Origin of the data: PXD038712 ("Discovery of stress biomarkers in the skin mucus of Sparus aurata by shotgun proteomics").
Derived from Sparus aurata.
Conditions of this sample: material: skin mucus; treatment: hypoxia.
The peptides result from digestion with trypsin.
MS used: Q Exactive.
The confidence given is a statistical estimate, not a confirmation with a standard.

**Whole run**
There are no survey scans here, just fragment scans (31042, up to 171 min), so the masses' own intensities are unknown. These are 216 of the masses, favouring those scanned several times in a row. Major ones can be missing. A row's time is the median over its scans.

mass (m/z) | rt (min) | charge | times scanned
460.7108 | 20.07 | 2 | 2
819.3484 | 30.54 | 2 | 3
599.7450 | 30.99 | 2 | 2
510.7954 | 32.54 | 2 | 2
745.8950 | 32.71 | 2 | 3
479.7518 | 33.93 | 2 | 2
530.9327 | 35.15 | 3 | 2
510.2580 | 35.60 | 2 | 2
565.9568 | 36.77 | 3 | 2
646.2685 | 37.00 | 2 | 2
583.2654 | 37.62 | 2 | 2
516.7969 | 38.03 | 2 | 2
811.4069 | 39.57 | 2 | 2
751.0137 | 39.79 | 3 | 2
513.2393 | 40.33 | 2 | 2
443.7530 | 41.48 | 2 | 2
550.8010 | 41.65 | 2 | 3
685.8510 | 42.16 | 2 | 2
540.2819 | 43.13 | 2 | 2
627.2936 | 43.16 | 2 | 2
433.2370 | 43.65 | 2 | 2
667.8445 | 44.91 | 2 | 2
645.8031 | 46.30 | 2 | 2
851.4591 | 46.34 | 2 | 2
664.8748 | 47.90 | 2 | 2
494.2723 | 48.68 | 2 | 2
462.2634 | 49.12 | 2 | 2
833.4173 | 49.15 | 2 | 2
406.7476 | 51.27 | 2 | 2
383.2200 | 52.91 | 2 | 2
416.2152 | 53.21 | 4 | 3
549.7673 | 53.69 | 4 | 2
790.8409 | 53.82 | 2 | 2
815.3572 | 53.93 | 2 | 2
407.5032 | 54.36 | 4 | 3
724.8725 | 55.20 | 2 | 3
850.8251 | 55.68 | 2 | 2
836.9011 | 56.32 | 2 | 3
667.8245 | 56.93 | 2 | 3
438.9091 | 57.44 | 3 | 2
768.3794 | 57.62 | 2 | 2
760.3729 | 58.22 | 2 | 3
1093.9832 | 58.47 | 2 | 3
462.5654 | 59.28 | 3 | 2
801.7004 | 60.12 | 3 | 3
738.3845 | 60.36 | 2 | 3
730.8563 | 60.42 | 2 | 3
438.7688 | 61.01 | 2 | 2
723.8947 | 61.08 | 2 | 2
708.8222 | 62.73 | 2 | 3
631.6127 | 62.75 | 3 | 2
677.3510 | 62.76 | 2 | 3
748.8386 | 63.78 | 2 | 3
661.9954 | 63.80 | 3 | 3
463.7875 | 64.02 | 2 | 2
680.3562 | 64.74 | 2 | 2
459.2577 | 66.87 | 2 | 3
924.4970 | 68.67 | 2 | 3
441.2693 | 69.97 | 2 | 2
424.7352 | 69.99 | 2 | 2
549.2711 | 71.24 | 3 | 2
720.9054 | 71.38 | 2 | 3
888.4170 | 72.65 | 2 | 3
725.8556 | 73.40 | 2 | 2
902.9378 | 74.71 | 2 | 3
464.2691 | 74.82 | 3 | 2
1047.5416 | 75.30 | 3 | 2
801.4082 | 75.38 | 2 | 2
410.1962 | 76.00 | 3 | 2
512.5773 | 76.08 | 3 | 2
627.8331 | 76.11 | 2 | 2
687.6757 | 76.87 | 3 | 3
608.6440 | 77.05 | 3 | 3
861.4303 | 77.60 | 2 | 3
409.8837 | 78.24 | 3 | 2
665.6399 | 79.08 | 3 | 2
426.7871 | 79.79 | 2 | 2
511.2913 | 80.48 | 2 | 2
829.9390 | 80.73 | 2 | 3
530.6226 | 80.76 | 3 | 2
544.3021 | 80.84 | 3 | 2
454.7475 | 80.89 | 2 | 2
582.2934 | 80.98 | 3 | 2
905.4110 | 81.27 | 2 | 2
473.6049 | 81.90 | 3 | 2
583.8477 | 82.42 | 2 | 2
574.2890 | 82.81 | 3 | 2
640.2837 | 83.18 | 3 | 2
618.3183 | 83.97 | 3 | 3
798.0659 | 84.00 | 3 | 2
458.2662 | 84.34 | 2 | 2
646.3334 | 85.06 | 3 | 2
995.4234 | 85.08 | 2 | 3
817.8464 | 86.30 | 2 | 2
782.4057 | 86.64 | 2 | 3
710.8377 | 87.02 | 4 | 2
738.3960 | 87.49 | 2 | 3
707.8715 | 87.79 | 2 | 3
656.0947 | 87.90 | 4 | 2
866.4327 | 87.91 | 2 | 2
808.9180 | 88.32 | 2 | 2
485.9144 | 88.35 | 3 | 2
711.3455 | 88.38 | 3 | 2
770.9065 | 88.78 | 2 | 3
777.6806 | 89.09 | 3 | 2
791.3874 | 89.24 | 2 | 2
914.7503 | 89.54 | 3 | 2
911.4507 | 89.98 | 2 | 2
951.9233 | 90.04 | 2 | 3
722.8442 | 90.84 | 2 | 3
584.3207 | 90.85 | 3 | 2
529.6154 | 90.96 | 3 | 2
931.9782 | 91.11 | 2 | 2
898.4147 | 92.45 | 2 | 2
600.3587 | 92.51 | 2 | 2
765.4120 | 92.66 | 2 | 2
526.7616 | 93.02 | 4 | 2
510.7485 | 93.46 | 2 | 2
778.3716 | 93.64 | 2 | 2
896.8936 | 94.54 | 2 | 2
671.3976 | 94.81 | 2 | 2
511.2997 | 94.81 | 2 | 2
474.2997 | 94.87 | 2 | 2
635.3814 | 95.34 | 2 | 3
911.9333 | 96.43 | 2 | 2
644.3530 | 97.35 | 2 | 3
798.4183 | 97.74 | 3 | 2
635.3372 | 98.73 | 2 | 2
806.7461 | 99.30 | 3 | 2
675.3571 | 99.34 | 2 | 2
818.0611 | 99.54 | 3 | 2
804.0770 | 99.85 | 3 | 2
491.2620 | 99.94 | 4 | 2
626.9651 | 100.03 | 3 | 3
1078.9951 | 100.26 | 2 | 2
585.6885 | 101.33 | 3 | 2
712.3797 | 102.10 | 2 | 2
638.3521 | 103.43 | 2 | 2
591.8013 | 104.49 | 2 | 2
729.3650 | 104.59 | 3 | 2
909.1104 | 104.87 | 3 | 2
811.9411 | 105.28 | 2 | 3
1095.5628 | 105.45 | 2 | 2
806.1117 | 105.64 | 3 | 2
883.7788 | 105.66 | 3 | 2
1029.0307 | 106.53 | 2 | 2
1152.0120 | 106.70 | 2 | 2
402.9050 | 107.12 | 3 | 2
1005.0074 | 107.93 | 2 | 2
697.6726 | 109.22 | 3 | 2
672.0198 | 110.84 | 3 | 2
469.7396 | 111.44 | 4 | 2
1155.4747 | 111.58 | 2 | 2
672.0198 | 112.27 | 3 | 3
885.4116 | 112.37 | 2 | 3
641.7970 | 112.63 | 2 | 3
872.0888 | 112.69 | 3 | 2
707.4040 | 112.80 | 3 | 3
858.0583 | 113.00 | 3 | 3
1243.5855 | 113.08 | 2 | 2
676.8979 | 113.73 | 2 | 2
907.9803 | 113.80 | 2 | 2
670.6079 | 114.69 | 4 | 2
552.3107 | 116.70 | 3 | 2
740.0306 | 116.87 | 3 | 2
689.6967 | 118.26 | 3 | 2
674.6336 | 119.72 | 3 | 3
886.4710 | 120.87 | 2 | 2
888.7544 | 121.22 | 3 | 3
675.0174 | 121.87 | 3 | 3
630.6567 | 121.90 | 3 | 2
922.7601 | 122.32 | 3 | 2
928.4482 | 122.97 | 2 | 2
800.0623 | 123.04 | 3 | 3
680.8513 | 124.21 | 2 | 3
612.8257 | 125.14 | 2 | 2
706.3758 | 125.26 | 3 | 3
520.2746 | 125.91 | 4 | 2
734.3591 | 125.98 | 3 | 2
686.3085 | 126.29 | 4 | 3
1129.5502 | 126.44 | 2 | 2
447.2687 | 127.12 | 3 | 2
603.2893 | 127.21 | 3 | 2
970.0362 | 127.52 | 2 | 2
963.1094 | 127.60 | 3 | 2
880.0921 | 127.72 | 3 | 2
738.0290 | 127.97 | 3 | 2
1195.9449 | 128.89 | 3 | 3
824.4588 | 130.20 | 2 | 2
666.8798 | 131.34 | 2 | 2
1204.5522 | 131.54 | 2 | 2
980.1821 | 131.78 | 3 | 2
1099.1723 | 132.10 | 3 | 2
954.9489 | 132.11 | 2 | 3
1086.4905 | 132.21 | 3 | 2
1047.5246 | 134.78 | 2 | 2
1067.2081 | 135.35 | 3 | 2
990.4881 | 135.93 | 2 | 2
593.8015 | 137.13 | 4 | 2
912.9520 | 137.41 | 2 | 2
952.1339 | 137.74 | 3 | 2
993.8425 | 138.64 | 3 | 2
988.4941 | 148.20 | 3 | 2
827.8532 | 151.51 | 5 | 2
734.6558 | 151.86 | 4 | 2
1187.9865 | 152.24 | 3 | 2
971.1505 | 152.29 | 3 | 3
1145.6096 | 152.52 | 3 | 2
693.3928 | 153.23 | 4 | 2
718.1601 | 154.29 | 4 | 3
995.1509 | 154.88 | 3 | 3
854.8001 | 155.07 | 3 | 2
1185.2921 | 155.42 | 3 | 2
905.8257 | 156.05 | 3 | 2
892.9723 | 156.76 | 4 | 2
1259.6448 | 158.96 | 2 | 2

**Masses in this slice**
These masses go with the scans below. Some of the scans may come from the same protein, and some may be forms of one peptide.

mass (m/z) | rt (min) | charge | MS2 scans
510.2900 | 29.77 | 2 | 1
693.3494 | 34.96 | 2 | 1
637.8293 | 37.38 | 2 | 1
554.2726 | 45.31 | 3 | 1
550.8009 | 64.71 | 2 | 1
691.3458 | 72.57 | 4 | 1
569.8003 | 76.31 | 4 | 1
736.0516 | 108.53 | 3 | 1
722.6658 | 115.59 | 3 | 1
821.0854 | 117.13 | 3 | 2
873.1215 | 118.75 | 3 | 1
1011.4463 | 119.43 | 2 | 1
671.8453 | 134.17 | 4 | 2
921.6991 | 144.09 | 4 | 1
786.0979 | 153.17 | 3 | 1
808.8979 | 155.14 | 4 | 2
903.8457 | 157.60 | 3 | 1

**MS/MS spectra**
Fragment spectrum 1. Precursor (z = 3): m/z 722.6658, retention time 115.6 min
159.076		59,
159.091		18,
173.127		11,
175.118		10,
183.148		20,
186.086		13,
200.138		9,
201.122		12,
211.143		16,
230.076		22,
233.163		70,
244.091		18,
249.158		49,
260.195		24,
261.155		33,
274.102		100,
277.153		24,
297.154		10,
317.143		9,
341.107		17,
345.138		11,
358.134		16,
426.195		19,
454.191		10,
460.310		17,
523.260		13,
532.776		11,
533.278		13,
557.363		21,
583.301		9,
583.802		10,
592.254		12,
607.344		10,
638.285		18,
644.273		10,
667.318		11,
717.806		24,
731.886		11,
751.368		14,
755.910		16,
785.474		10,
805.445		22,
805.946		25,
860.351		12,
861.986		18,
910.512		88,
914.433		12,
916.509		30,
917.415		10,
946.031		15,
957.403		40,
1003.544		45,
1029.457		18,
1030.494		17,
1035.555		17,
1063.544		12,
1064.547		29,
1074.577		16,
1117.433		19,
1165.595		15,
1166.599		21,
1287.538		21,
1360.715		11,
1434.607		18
Assignments:
* 175.118 = y1
* 523.260 = y4
* 638.285 = y5
* 751.368 = y6
* 914.433 = y7
* 1029.457 = y8
Candidate sequences:
#1 [Gln->pyro-Glu]-QPVNPM[Oxidation]PSSSLDYLDNAYR, 90%
From: N-acetylglucosamine-6-sulfatase (gnsb, A0A671YUG8)
Likely interfering peptide: FIQDNIFGIC[Carbamidomethyl]PHMTDDNK (3+, m/z 722.33): y2 261.155, y5 592.254, y7 860.351, y8 957.403, y9 1117.433, y11 1287.538, y12 1434.607

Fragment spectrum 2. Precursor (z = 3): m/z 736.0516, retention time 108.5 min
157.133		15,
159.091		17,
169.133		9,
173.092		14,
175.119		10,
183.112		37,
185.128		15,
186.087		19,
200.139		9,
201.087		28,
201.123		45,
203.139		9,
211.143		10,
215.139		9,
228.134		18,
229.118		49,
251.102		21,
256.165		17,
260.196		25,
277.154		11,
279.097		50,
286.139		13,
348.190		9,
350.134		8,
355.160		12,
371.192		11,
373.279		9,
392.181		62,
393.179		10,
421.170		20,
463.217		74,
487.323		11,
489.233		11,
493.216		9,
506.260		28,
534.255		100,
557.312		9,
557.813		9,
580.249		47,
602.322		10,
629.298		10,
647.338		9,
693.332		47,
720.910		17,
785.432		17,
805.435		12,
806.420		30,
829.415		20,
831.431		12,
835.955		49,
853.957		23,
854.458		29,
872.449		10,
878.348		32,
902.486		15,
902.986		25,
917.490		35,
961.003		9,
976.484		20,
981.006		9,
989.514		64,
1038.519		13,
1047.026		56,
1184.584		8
Assignments:
* 260.196 = y2
* 373.279 = y3
* 487.323 = y4
* 720.910 = y12 2+
* 785.432 = y13 2+
* 835.955 = y14 2+
* 917.490 = y15 2+
* 961.003 = y16 2+
* 989.514 = y17 2+
* 1047.026 = y18 2+
* 229.118 = b2
* 286.139 = b3
* 981.006 = y17-NH3 2+
* 1038.519 = y18-NH3 2+
* 355.160 = b4-H2O
* 201.123 = a2
Candidate sequences:
#1 LDGSYTEAIRQNEELNLLK, 99%
From: Kinectin 1 (KTN1, A0A671USY5)

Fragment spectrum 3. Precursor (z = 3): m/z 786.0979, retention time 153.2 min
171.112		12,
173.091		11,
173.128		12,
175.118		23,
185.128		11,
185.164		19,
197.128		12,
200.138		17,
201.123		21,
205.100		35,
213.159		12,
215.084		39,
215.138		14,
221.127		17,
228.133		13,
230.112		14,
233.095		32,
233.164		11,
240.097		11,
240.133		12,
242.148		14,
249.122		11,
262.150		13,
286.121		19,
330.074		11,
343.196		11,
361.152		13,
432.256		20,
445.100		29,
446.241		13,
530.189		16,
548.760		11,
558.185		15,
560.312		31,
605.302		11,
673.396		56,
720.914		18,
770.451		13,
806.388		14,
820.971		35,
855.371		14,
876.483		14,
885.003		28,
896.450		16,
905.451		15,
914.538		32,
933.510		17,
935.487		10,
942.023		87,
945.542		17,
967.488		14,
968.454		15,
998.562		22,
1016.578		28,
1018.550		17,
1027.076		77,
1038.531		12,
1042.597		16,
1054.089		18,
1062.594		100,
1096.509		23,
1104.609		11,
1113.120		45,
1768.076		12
Assignments:
* 175.118 = y1
* 262.150 = y2
* 432.256 = y4
* 560.312 = y5
* 673.396 = y6
* 914.538 = y8
* 1042.597 = y9
* 720.914 = y12 2+
* 770.451 = y13 2+
* 820.971 = y14 2+
* 885.003 = y15 2+
* 942.023 = y16 2+
* 998.562 = y17 2+
* 1027.076 = y18 2+
* 1062.594 = y19 2+
* 1113.120 = y20 2+
* 233.095 = b2
* 361.152 = b4
* 876.483 = y15-NH3 2+
* 933.510 = y16-NH3 2+
* 1054.089 = y19-NH3 2+
* 1104.609 = y20-NH3 2+
* 215.084 = b2-H2O
* 286.121 = b3-H2O
* 205.100 = a2
* 171.112 = internal GL
* 173.091 = internal TA
* 173.128 = internal TV-CO
* 200.138 = internal LN-CO
* 201.123 = internal TV
* 228.133 = internal LN
* 230.112 = internal QT
* 242.148 = internal LQ
* 343.196 = internal TAGL
Candidate sequences:
#1 MTAGLNQTVRELQQLLQAVSR, 99%
From: Kinectin 1 (KTN1, A0A671USY5)

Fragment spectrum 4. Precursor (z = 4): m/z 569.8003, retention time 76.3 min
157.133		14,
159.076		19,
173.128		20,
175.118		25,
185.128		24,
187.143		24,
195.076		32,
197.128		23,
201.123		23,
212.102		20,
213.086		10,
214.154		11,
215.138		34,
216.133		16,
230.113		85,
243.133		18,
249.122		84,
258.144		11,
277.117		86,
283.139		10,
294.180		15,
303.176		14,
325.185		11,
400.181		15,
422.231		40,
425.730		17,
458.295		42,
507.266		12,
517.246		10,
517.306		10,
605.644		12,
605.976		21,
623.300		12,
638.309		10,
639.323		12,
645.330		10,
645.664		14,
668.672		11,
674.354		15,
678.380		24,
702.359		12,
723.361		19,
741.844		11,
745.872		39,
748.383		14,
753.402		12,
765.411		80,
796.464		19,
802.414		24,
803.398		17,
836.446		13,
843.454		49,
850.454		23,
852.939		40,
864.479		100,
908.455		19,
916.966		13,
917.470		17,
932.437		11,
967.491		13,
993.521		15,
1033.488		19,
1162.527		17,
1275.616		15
Assignments:
* 674.354 = y5
* 803.398 = y6
* 932.437 = y7
* 1033.488 = y8
* 517.246 = y8 2+
* 1162.527 = y9
* 1275.616 = y10
* 638.309 = y10 2+
* 702.359 = y11 2+
* 745.872 = y12 2+
* 802.414 = y13 2+
* 852.939 = y14 2+
* 916.966 = y15 2+
* 967.491 = y16 2+
* 645.330 = y16 3+
* 230.113 = b2
* 258.144 = y2-NH3
* 908.455 = y15-NH3 2+
* 212.102 = b2-H2O
* 213.086 = b2-NH3
* 325.185 = b3-H2O
* 645.664 = y16 3+ isotope
* 917.470 = y15 2+ isotope
Candidate sequences:
#1 TQLTQTLSKLETEENERQK, 99%
From: Kinectin 1 (KTN1, A0A671USY5)

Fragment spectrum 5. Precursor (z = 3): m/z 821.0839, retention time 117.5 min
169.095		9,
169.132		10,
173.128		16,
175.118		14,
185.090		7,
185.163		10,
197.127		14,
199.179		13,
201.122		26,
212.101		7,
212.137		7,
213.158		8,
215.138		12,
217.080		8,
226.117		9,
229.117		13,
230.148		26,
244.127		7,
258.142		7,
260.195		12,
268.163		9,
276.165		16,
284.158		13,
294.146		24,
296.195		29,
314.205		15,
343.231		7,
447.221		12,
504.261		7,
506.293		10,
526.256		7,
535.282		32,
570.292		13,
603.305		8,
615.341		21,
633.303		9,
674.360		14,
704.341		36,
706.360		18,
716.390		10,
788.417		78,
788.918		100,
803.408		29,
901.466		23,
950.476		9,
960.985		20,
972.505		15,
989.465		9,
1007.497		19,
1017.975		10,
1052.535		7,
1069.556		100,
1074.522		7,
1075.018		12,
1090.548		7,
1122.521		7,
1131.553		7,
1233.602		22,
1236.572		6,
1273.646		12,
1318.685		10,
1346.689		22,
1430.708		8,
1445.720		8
Assignments:
* 260.195 = y2
* 504.261 = y4
* 633.303 = y5
* 704.341 = y6
* 803.408 = y7
* 950.476 = y8
* 1007.497 = y9
* 1122.521 = y10
* 1236.572 = y11
* 1017.975 = y18 2+
* 1074.522 = y19 2+
* 201.122 = b2
* 314.205 = b3
* 296.195 = b3-H2O
* 173.128 = a2
* 447.221 = internal FVAE
* 1075.018 = y19 2+ isotope
Candidate sequences:
#1 LSIIVDKIDNNNDGFVAEDELK, 99%
From: Calumenin a (CALU, A0A671UDV4)

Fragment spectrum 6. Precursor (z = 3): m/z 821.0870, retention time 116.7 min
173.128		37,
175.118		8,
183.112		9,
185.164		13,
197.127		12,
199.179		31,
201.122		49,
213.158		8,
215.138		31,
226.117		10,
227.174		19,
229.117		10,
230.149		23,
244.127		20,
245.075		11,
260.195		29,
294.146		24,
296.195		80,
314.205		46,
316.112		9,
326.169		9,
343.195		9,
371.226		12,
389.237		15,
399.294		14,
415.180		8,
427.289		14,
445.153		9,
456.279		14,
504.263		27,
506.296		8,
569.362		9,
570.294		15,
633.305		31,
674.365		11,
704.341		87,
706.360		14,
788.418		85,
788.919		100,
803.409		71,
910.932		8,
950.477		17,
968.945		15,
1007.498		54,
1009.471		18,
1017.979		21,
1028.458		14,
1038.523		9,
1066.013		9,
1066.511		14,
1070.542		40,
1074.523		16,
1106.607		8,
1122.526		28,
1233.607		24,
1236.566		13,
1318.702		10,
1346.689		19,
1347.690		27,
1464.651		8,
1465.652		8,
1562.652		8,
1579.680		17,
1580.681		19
Same precursor as scan 5. The peaks in common include scan 5's y6, y7, y8, y9, y10, y11, y18 2+ and y19 2+.
Assignments:
* 260.195 = y2
* 389.237 = y3
* 504.263 = y4
* 633.305 = y5
* 704.341 = y6
* 803.409 = y7
* 950.477 = y8
* 1007.498 = y9
* 1122.526 = y10
* 1236.566 = y11
* 1464.651 = y13
* 1579.680 = y14
* 910.932 = y16 2+
* 1017.979 = y18 2+
* 1074.523 = y19 2+
* 201.122 = b2
* 314.205 = b3
* 427.289 = b4
* 371.226 = y3-H2O
* 1562.652 = y14-NH3
* 1009.471 = y18-NH3 2+
* 1066.013 = y19-NH3 2+
* 183.112 = b2-H2O
* 296.195 = b3-H2O
* 173.128 = a2
* 399.294 = a4
* 185.164 = internal IV-CO
* 199.179 = internal II-CO
* 213.158 = internal IV
* 227.174 = internal II
* 229.117 = internal ID
* 244.127 = internal DK
* 245.075 = internal ED
* 316.112 = internal AED
* 343.195 = internal VDK
* 415.180 = internal VAED
* 445.153 = internal AEDE
* 456.279 = internal IVDK
* 1066.511 = y19-NH3 2+ isotope
* 1465.652 = y13 isotope
* 1580.681 = y14 isotope
Candidate sequences:
#1 LSIIVDKIDNNNDGFVAEDELK, 99%
From: Calumenin a (CALU, A0A671UDV4)

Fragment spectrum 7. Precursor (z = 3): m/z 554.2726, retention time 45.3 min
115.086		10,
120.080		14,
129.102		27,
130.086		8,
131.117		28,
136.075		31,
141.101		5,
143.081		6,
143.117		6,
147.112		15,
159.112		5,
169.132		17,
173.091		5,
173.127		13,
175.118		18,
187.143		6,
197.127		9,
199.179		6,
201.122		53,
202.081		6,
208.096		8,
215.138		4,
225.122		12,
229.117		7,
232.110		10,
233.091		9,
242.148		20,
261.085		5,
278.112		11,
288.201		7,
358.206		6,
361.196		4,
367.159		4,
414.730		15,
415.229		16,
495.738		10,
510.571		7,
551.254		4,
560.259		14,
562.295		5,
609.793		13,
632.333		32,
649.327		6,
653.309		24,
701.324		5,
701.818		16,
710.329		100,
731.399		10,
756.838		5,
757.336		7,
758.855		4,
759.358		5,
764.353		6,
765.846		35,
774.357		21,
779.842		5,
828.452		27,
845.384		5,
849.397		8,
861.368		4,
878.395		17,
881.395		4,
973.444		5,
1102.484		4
Assignments:
* 175.118 = y1
* 361.196 = y2
* 495.738 = y7 2+
* 560.259 = y8 2+
* 609.793 = y9 2+
* 653.309 = y10 2+
* 710.329 = y11 2+
* 774.357 = y12 2+
* 242.148 = b2
* 845.384 = y6-NH3
* 973.444 = y7-NH3
* 1102.484 = y8-NH3
* 551.254 = y8-H2O 2+
* 701.324 = y11-H2O 2+
* 701.818 = y11-NH3 2+
* 765.846 = y12-NH3 2+
* 225.122 = b2-NH3
Candidate sequences:
#1 LQNSVEQEESRWR, 99%
From: Kinectin 1 (KTN1, A0A671USY5)

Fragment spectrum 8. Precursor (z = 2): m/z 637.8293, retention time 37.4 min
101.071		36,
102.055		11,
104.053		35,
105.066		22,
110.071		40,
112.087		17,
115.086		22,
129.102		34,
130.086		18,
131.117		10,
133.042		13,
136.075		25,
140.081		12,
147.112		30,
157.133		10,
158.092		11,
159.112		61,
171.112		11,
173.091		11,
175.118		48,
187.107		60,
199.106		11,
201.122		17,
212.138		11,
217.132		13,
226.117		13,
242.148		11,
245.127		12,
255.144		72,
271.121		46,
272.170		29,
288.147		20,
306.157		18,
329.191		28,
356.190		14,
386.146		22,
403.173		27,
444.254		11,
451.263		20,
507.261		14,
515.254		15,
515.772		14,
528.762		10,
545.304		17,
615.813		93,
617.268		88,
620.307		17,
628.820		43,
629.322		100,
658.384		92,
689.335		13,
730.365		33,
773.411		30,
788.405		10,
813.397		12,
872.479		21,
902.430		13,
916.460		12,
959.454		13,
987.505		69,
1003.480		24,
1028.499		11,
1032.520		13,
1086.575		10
Assignments:
* 175.118 = y1
* 272.170 = y2
* 444.254 = y4
* 545.304 = y5
* 658.384 = y6
* 773.411 = y7
* 872.479 = y8
* 987.505 = y9
* 288.147 = b2
* 403.173 = b3
* 617.268 = b5
* 902.430 = b8
* 1003.480 = b9
* 158.092 = y1-NH3
* 255.144 = y2-NH3
* 356.190 = y3-NH3
* 271.121 = b2-NH3
* 386.146 = b3-NH3
* 628.820 = parent-H2O 2+
* 171.112 = internal TP-CO
* 173.091 = internal TA
* 199.106 = internal TP
* 104.053 = immonium M
* 112.087 = immonium R-NH3
Candidate sequences:
#1 MRDVDLTATPR, 99%
From: Hemopexin (hpxb, A0A671UBA2)

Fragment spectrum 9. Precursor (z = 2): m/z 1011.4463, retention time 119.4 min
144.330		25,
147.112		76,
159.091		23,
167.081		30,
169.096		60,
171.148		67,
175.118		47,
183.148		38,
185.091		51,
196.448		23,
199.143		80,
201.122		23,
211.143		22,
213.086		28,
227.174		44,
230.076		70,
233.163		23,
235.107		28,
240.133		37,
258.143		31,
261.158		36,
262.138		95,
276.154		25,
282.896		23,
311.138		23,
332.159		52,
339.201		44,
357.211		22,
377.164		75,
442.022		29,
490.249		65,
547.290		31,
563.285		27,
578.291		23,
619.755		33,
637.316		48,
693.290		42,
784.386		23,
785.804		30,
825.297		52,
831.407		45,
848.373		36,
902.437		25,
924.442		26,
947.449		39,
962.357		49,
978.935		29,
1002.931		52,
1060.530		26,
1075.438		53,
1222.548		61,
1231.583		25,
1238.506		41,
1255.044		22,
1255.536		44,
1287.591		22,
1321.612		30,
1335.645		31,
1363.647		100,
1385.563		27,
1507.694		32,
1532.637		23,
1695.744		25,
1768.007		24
Assignments:
* 147.112 = y1
* 262.138 = y2
* 377.164 = y3
* 490.249 = y4
* 637.316 = y5
* 784.386 = y6
* 947.449 = y7
* 1060.530 = y8
* 230.076 = b2
* 825.297 = b7
* 962.357 = b8
* 1075.438 = b9
* 1238.506 = b10
* 619.755 = b10 2+
* 1385.563 = b11
* 693.290 = b11 2+
* 1532.637 = b12
* 1002.931 = parent-NH3 2+
Candidate sequences:
#1 DNLDDHDHIYFFLDDK, 99%
From: Hemopexin (hpxb, A0A671UBA2)

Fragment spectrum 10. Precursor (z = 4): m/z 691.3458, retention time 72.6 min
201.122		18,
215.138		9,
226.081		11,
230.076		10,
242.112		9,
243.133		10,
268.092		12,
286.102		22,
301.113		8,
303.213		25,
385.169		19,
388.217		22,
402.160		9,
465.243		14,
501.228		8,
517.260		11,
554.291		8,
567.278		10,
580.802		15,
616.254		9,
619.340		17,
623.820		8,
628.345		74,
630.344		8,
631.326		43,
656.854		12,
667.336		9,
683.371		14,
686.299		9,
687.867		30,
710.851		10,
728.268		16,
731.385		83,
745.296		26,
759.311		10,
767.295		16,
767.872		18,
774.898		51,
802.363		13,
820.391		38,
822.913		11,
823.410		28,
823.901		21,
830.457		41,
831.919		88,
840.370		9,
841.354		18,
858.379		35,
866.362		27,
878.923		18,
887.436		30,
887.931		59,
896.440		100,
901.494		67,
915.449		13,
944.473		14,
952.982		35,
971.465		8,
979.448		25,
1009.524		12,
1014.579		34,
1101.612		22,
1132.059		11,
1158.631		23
Assignments:
* 303.213 = y2
* 580.802 = y9 2+
* 631.326 = y10 2+
* 687.867 = y11 2+
* 731.385 = y12 2+
* 774.898 = y13 2+
* 831.919 = y14 2+
* 896.440 = y15 2+
* 952.982 = y16 2+
* 1009.524 = y17 2+
* 201.122 = b2
* 501.228 = b5
* 616.254 = b6
* 745.296 = b7
* 858.379 = b8
* 971.465 = b9
* 822.913 = y14-H2O 2+
* 823.410 = y14-NH3 2+
* 887.436 = y15-H2O 2+
* 887.931 = y15-NH3 2+
* 944.473 = y16-NH3 2+
* 728.268 = b7-NH3
* 840.370 = b8-H2O
* 841.354 = b8-NH3
* 215.138 = internal LT
* 230.076 = internal DN
* 243.133 = internal EL
* 301.113 = internal DNA
* 402.160 = internal TDNA
Candidate sequences:
#1 VTDNADELIENSSLTSQREEIDRK, 90%
From: Kinectin 1 (KTN1, A0A671USY5)

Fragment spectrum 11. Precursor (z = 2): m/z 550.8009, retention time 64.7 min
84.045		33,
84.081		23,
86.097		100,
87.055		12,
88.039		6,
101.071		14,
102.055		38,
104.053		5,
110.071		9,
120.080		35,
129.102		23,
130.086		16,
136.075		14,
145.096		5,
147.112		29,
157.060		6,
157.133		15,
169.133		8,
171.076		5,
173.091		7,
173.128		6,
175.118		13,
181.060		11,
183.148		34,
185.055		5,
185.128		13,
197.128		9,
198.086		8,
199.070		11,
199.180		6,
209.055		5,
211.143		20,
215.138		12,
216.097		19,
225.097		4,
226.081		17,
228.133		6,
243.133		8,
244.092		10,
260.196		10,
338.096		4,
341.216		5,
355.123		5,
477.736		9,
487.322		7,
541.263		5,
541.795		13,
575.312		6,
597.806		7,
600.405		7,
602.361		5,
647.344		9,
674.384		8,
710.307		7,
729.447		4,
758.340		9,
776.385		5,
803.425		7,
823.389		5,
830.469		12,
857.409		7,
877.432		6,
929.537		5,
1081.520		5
Assignments:
* 147.112 = y1
* 260.196 = y2
* 487.322 = y4
* 600.405 = y5
* 729.447 = y6
* 129.102 = y1-H2O
* 130.086 = y1-NH3
* 225.097 = b2-H2O
* 226.081 = b2-NH3
* 355.123 = b3-NH3
* 710.307 = b6-H2O
* 823.389 = b7-H2O
* 101.071 = a1
* 541.795 = parent-H2O 2+
* 341.216 = internal LNL
* 84.045 = immonium E-H2O
* 84.081 = immonium K-NH3
* 86.097 = immonium L/I
* 87.055 = immonium N
* 102.055 = immonium E
Candidate sequences:
#1 QNEELNLLK, 99%
From: Kinectin 1 (KTN1, A0A671USY5)

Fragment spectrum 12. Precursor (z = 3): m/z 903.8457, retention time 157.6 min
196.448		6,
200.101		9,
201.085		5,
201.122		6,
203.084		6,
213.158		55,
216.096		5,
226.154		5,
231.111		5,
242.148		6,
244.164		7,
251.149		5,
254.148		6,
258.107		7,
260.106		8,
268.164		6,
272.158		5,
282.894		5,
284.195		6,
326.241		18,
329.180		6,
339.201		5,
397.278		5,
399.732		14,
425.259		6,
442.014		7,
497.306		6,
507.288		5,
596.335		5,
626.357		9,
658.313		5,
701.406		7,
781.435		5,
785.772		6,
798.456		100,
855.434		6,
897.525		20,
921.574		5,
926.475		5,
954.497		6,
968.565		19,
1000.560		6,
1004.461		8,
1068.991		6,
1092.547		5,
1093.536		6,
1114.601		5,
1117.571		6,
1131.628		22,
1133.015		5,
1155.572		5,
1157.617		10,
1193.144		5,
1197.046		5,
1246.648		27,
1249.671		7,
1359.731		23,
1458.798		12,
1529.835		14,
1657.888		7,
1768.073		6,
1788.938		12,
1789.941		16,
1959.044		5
Assignments:
* 425.259 = y3
* 701.406 = y5
* 798.456 = y6
* 399.732 = y6 2+
* 897.525 = y7
* 968.565 = y8
* 1131.628 = y9
* 1246.648 = y10
* 1359.731 = y11
* 1458.798 = y12
* 1529.835 = y13
* 1657.888 = y14
* 1788.938 = y15
* 1959.044 = y17
* 213.158 = b2
* 326.241 = b3
* 397.278 = b4
* 921.574 = b10
* 781.435 = y6-NH3
* 1114.601 = y9-NH3
* 200.101 = internal QA
* 216.096 = internal ASG
* 251.149 = internal LH
* 254.148 = internal LAS-H2O
* 260.106 = internal MQ
* 268.164 = internal GPI
* 272.158 = internal LAS
* 284.195 = internal VLA
* 329.180 = internal LASG
* 1789.941 = y15 isotope
Candidate sequences:
#1 LVLASGPIGIMQAVLDYAVPYLHIR, 99%
From: Isovaleryl-CoA dehydrogenase, mitochondrial (IVD, A0A671YL62)

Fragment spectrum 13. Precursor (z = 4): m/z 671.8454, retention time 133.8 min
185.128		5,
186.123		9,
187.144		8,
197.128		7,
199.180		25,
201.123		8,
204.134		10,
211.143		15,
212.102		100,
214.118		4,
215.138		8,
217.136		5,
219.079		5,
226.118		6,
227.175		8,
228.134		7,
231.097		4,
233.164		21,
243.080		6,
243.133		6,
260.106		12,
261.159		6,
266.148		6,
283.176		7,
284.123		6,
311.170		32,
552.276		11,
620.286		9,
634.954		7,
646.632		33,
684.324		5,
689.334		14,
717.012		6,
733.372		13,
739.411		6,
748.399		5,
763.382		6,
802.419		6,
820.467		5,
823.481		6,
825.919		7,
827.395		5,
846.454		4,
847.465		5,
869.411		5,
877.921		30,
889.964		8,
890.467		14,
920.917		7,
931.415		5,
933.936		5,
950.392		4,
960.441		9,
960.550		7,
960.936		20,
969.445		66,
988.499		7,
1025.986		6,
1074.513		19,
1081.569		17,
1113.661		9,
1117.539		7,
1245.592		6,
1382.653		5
Assignments:
* 226.118 = y3 2+
* 552.276 = y4
* 689.334 = y5
* 802.419 = y6
* 988.499 = y7
* 1117.539 = y8
* 1245.592 = y9
* 1382.653 = y10
* 920.917 = y14 2+
* 969.445 = y15 2+
* 646.632 = y15 3+
* 1025.986 = y16 2+
* 684.324 = y16 3+
* 1074.513 = y17 2+
* 227.175 = b2
* 960.441 = y15-H2O 2+
* 960.936 = y15-NH3 2+
* 199.180 = a2
* 311.170 = internal PNV
Candidate sequences:
#1 LLPNVPLPSEQNHQEWLHTFER, 99%
From: Kinectin 1 (KTN1, A0A671USY5)

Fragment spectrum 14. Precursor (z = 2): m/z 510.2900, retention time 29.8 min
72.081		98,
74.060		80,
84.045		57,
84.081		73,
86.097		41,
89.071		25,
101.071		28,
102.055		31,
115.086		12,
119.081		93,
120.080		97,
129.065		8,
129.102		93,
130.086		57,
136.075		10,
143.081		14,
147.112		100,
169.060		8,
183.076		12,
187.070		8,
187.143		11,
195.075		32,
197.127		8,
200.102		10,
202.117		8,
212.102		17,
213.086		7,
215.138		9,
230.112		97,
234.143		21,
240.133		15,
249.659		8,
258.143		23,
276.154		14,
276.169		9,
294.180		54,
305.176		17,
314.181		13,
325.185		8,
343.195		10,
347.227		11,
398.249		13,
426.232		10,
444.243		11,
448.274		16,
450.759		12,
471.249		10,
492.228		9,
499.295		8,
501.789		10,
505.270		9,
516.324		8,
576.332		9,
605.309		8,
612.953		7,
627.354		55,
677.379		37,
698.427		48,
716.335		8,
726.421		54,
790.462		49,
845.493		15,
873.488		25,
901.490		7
Assignments:
* 147.112 = y1
* 234.143 = y2
* 347.227 = y3
* 448.274 = y4
* 576.332 = y5
* 677.379 = y6
* 790.462 = y7
* 230.112 = b2
* 343.195 = b3
* 444.243 = b4
* 129.102 = y1-H2O
* 130.086 = y1-NH3
* 901.490 = y8-NH3
* 450.759 = y8-H2O 2+
* 212.102 = b2-H2O
* 213.086 = b2-NH3
* 325.185 = b3-H2O
* 426.232 = b4-H2O
* 74.060 = a1
* 202.117 = a2
* 84.045 = immonium Q-NH3
* 84.081 = immonium K-NH3
* 86.097 = immonium L/I
* 101.071 = immonium Q
Candidate sequences:
#1 TQLTQTLSK, 99%
From: Kinectin 1 (KTN1, A0A671USY5)
Likely interfering peptide: RLQTQVFK (2+, m/z 510.30): y2 294.180, b3 398.249, b4 499.295, b5 627.354, b6 726.421, b7 873.488

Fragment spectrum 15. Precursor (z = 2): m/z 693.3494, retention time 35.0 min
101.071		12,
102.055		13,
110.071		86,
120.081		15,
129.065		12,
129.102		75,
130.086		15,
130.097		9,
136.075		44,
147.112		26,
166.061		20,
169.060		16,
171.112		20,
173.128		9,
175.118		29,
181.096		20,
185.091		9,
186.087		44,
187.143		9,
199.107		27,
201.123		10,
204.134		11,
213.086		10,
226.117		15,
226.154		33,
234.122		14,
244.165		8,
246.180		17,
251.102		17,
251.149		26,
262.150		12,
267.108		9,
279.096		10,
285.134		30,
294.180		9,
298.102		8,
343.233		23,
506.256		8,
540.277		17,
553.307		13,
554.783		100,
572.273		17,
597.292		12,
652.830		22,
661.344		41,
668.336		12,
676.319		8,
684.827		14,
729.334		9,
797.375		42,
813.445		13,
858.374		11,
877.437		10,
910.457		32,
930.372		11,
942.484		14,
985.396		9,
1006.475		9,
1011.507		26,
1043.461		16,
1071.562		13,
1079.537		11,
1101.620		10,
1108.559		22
Assignments:
* 246.180 = y2
* 343.233 = y3
* 1071.562 = y10
* 186.087 = b2
* 930.372 = b9
* 1043.461 = b10
* 169.060 = b2-NH3
* 298.102 = b3-NH3
* 684.827 = parent-NH3 2+
* 101.071 = immonium Q
* 102.055 = immonium E
Candidate sequences:
#1 GQEGEADKDLPKV, 90%
From: Kinectin 1 (KTN1, A0A671USY5)
Likely interfering peptide: YDPTIEDSYRK (2+, m/z 693.83): y1 147.112, b2 279.096, y4 553.307, y5 668.336, y6 797.375, y7 910.457, y8 1011.507, y9 1108.559

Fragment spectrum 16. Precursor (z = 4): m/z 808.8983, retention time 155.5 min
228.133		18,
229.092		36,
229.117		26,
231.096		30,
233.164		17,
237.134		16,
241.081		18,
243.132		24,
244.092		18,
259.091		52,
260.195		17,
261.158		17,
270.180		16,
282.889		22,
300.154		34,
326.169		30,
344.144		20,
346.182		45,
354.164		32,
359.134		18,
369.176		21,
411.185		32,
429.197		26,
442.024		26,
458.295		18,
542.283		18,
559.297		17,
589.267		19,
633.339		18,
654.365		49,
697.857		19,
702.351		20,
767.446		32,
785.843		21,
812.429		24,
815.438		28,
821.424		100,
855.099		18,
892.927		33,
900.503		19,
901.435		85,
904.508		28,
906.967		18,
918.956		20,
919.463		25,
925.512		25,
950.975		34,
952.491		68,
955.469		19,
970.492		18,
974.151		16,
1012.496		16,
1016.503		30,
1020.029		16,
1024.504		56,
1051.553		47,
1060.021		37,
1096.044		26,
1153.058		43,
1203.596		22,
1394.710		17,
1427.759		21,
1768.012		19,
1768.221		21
Assignments:
* 346.182 = y3
* 589.267 = y5
* 702.351 = y6
* 815.438 = y7
* 952.491 = y8
* 1051.553 = y9
* 821.424 = y14 2+
* 901.435 = y15 2+
* 950.975 = y16 2+
* 1024.504 = y17 2+
* 1060.021 = y18 2+
* 1153.058 = y20 2+
* 259.091 = b2
* 429.197 = b4
* 542.283 = b5
* 812.429 = y14-H2O 2+
* 892.927 = y15-NH3 2+
* 241.081 = b2-H2O
* 354.164 = b3-H2O
* 411.185 = b4-H2O
* 231.096 = a2
* 237.134 = internal VH
* 243.132 = internal EL
* 244.092 = internal NE
* 300.154 = internal ELG
Candidate sequences:
#1 EELGIEGTVDAAFVC[Carbamidomethyl]PNEHIVHIIQDGNR, 99%
From: Hemopexin (hpxb, A0A671UBA2)

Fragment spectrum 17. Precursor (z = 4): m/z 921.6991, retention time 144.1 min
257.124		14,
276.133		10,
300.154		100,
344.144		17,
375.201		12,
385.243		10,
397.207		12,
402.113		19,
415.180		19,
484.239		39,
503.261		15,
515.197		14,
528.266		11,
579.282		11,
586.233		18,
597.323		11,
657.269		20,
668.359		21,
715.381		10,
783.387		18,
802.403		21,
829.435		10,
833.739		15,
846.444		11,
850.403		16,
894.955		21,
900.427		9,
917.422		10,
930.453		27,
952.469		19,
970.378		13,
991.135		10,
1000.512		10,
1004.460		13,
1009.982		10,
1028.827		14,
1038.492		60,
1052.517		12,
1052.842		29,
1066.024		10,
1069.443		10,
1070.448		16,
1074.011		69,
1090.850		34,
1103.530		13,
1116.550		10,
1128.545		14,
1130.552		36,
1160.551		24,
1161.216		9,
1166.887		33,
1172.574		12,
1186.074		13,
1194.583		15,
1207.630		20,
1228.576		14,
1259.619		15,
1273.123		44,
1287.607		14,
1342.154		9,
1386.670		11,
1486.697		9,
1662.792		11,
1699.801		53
Assignments: -
Candidate sequences: none found

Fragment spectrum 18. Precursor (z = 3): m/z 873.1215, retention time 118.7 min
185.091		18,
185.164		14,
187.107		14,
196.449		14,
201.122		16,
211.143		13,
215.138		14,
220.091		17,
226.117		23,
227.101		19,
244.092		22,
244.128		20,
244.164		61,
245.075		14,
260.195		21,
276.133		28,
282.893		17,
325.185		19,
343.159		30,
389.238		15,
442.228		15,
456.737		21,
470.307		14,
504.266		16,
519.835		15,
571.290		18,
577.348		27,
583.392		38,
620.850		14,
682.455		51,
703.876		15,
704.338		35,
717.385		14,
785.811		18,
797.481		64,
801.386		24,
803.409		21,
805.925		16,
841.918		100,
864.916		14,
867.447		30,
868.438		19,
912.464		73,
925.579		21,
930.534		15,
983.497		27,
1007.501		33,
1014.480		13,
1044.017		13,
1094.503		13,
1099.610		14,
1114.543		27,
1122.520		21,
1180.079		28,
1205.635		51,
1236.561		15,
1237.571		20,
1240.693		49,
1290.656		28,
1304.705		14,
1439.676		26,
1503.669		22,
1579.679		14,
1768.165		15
Compared with scan 6, the neutral mass is about 156.10 Da heavier. Recurring here: that scan's y3, y4, y6, y7, y9, y10, y11 and y14. Shifted by that mass: scan 6's b3 to 470.307 (b4 here), b4 to 583.392 (b5 here).
Assignments:
* 260.195 = y2
* 389.238 = y3
* 504.266 = y4
* 704.338 = y6
* 803.409 = y7
* 1007.501 = y9
* 1122.520 = y10
* 1236.561 = y11
* 1579.679 = y14
* 470.307 = b4
* 583.392 = b5
* 682.455 = b6
* 797.481 = b7
* 925.579 = b8
* 519.835 = b9 2+
* 577.348 = b10 2+
* 805.925 = b14 2+
* 867.447 = parent-NH3 3+
* 343.159 = internal IDN
* 1237.571 = y11 isotope
Candidate sequences:
#1 RLSIIVDKIDNNNDGFVAEDELK, 99%
From: Calumenin a (CALU, A0A671UDV4)

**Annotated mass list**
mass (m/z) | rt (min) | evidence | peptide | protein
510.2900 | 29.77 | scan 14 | TQLTQTLSK | KTN1
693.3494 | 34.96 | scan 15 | GQEGEADKDLPKV | KTN1
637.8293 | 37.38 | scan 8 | MRDVDLTATPR | hpxb
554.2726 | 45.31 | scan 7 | LQNSVEQEESRWR | KTN1
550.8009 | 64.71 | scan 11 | QNEELNLLK | KTN1
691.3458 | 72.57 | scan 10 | VTDNADELIENSSLTSQREEIDRK | KTN1
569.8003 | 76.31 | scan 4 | TQLTQTLSKLETEENERQK | KTN1
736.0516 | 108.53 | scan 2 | LDGSYTEAIRQNEELNLLK | KTN1
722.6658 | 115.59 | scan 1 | [Gln->pyro-Glu]-QPVNPM[Oxidation]PSSSLDYLDNAYR | gnsb
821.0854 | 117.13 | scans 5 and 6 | LSIIVDKIDNNNDGFVAEDELK | CALU
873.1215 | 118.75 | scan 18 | RLSIIVDKIDNNNDGFVAEDELK | CALU
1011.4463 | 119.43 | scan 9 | DNLDDHDHIYFFLDDK | hpxb
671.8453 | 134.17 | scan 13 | LLPNVPLPSEQNHQEWLHTFER | KTN1
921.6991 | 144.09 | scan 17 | unknown | -
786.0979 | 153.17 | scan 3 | MTAGLNQTVRELQQLLQAVSR | KTN1
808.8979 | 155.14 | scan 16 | EELGIEGTVDAAFVC[Carbamidomethyl]PNEHIVHIIQDGNR | hpxb
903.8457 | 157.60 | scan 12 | LVLASGPIGIMQAVLDYAVPYLHIR | IVD

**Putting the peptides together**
- Scans 2, 3, 4, 7, 10, 11, 13, 14 and 15: 9 peptides of Kinectin 1 (KTN1, A0A671USY5). These scans cover residues 957-978, 1033-1045, 1120-1157, 1179-1202, 1205-1225 and 1230-1242 of its 1242 residues.
- Scans 5, 6 and 18: 2 peptides of Calumenin a (CALU, A0A671UDV4). These scans cover residues 72-94 of its 315 residues.
- Scans 8, 9 and 16: 3 peptides of Hemopexin (hpxb, A0A671UBA2). These scans cover residues 101-116 and 335-374 of its 435 residues.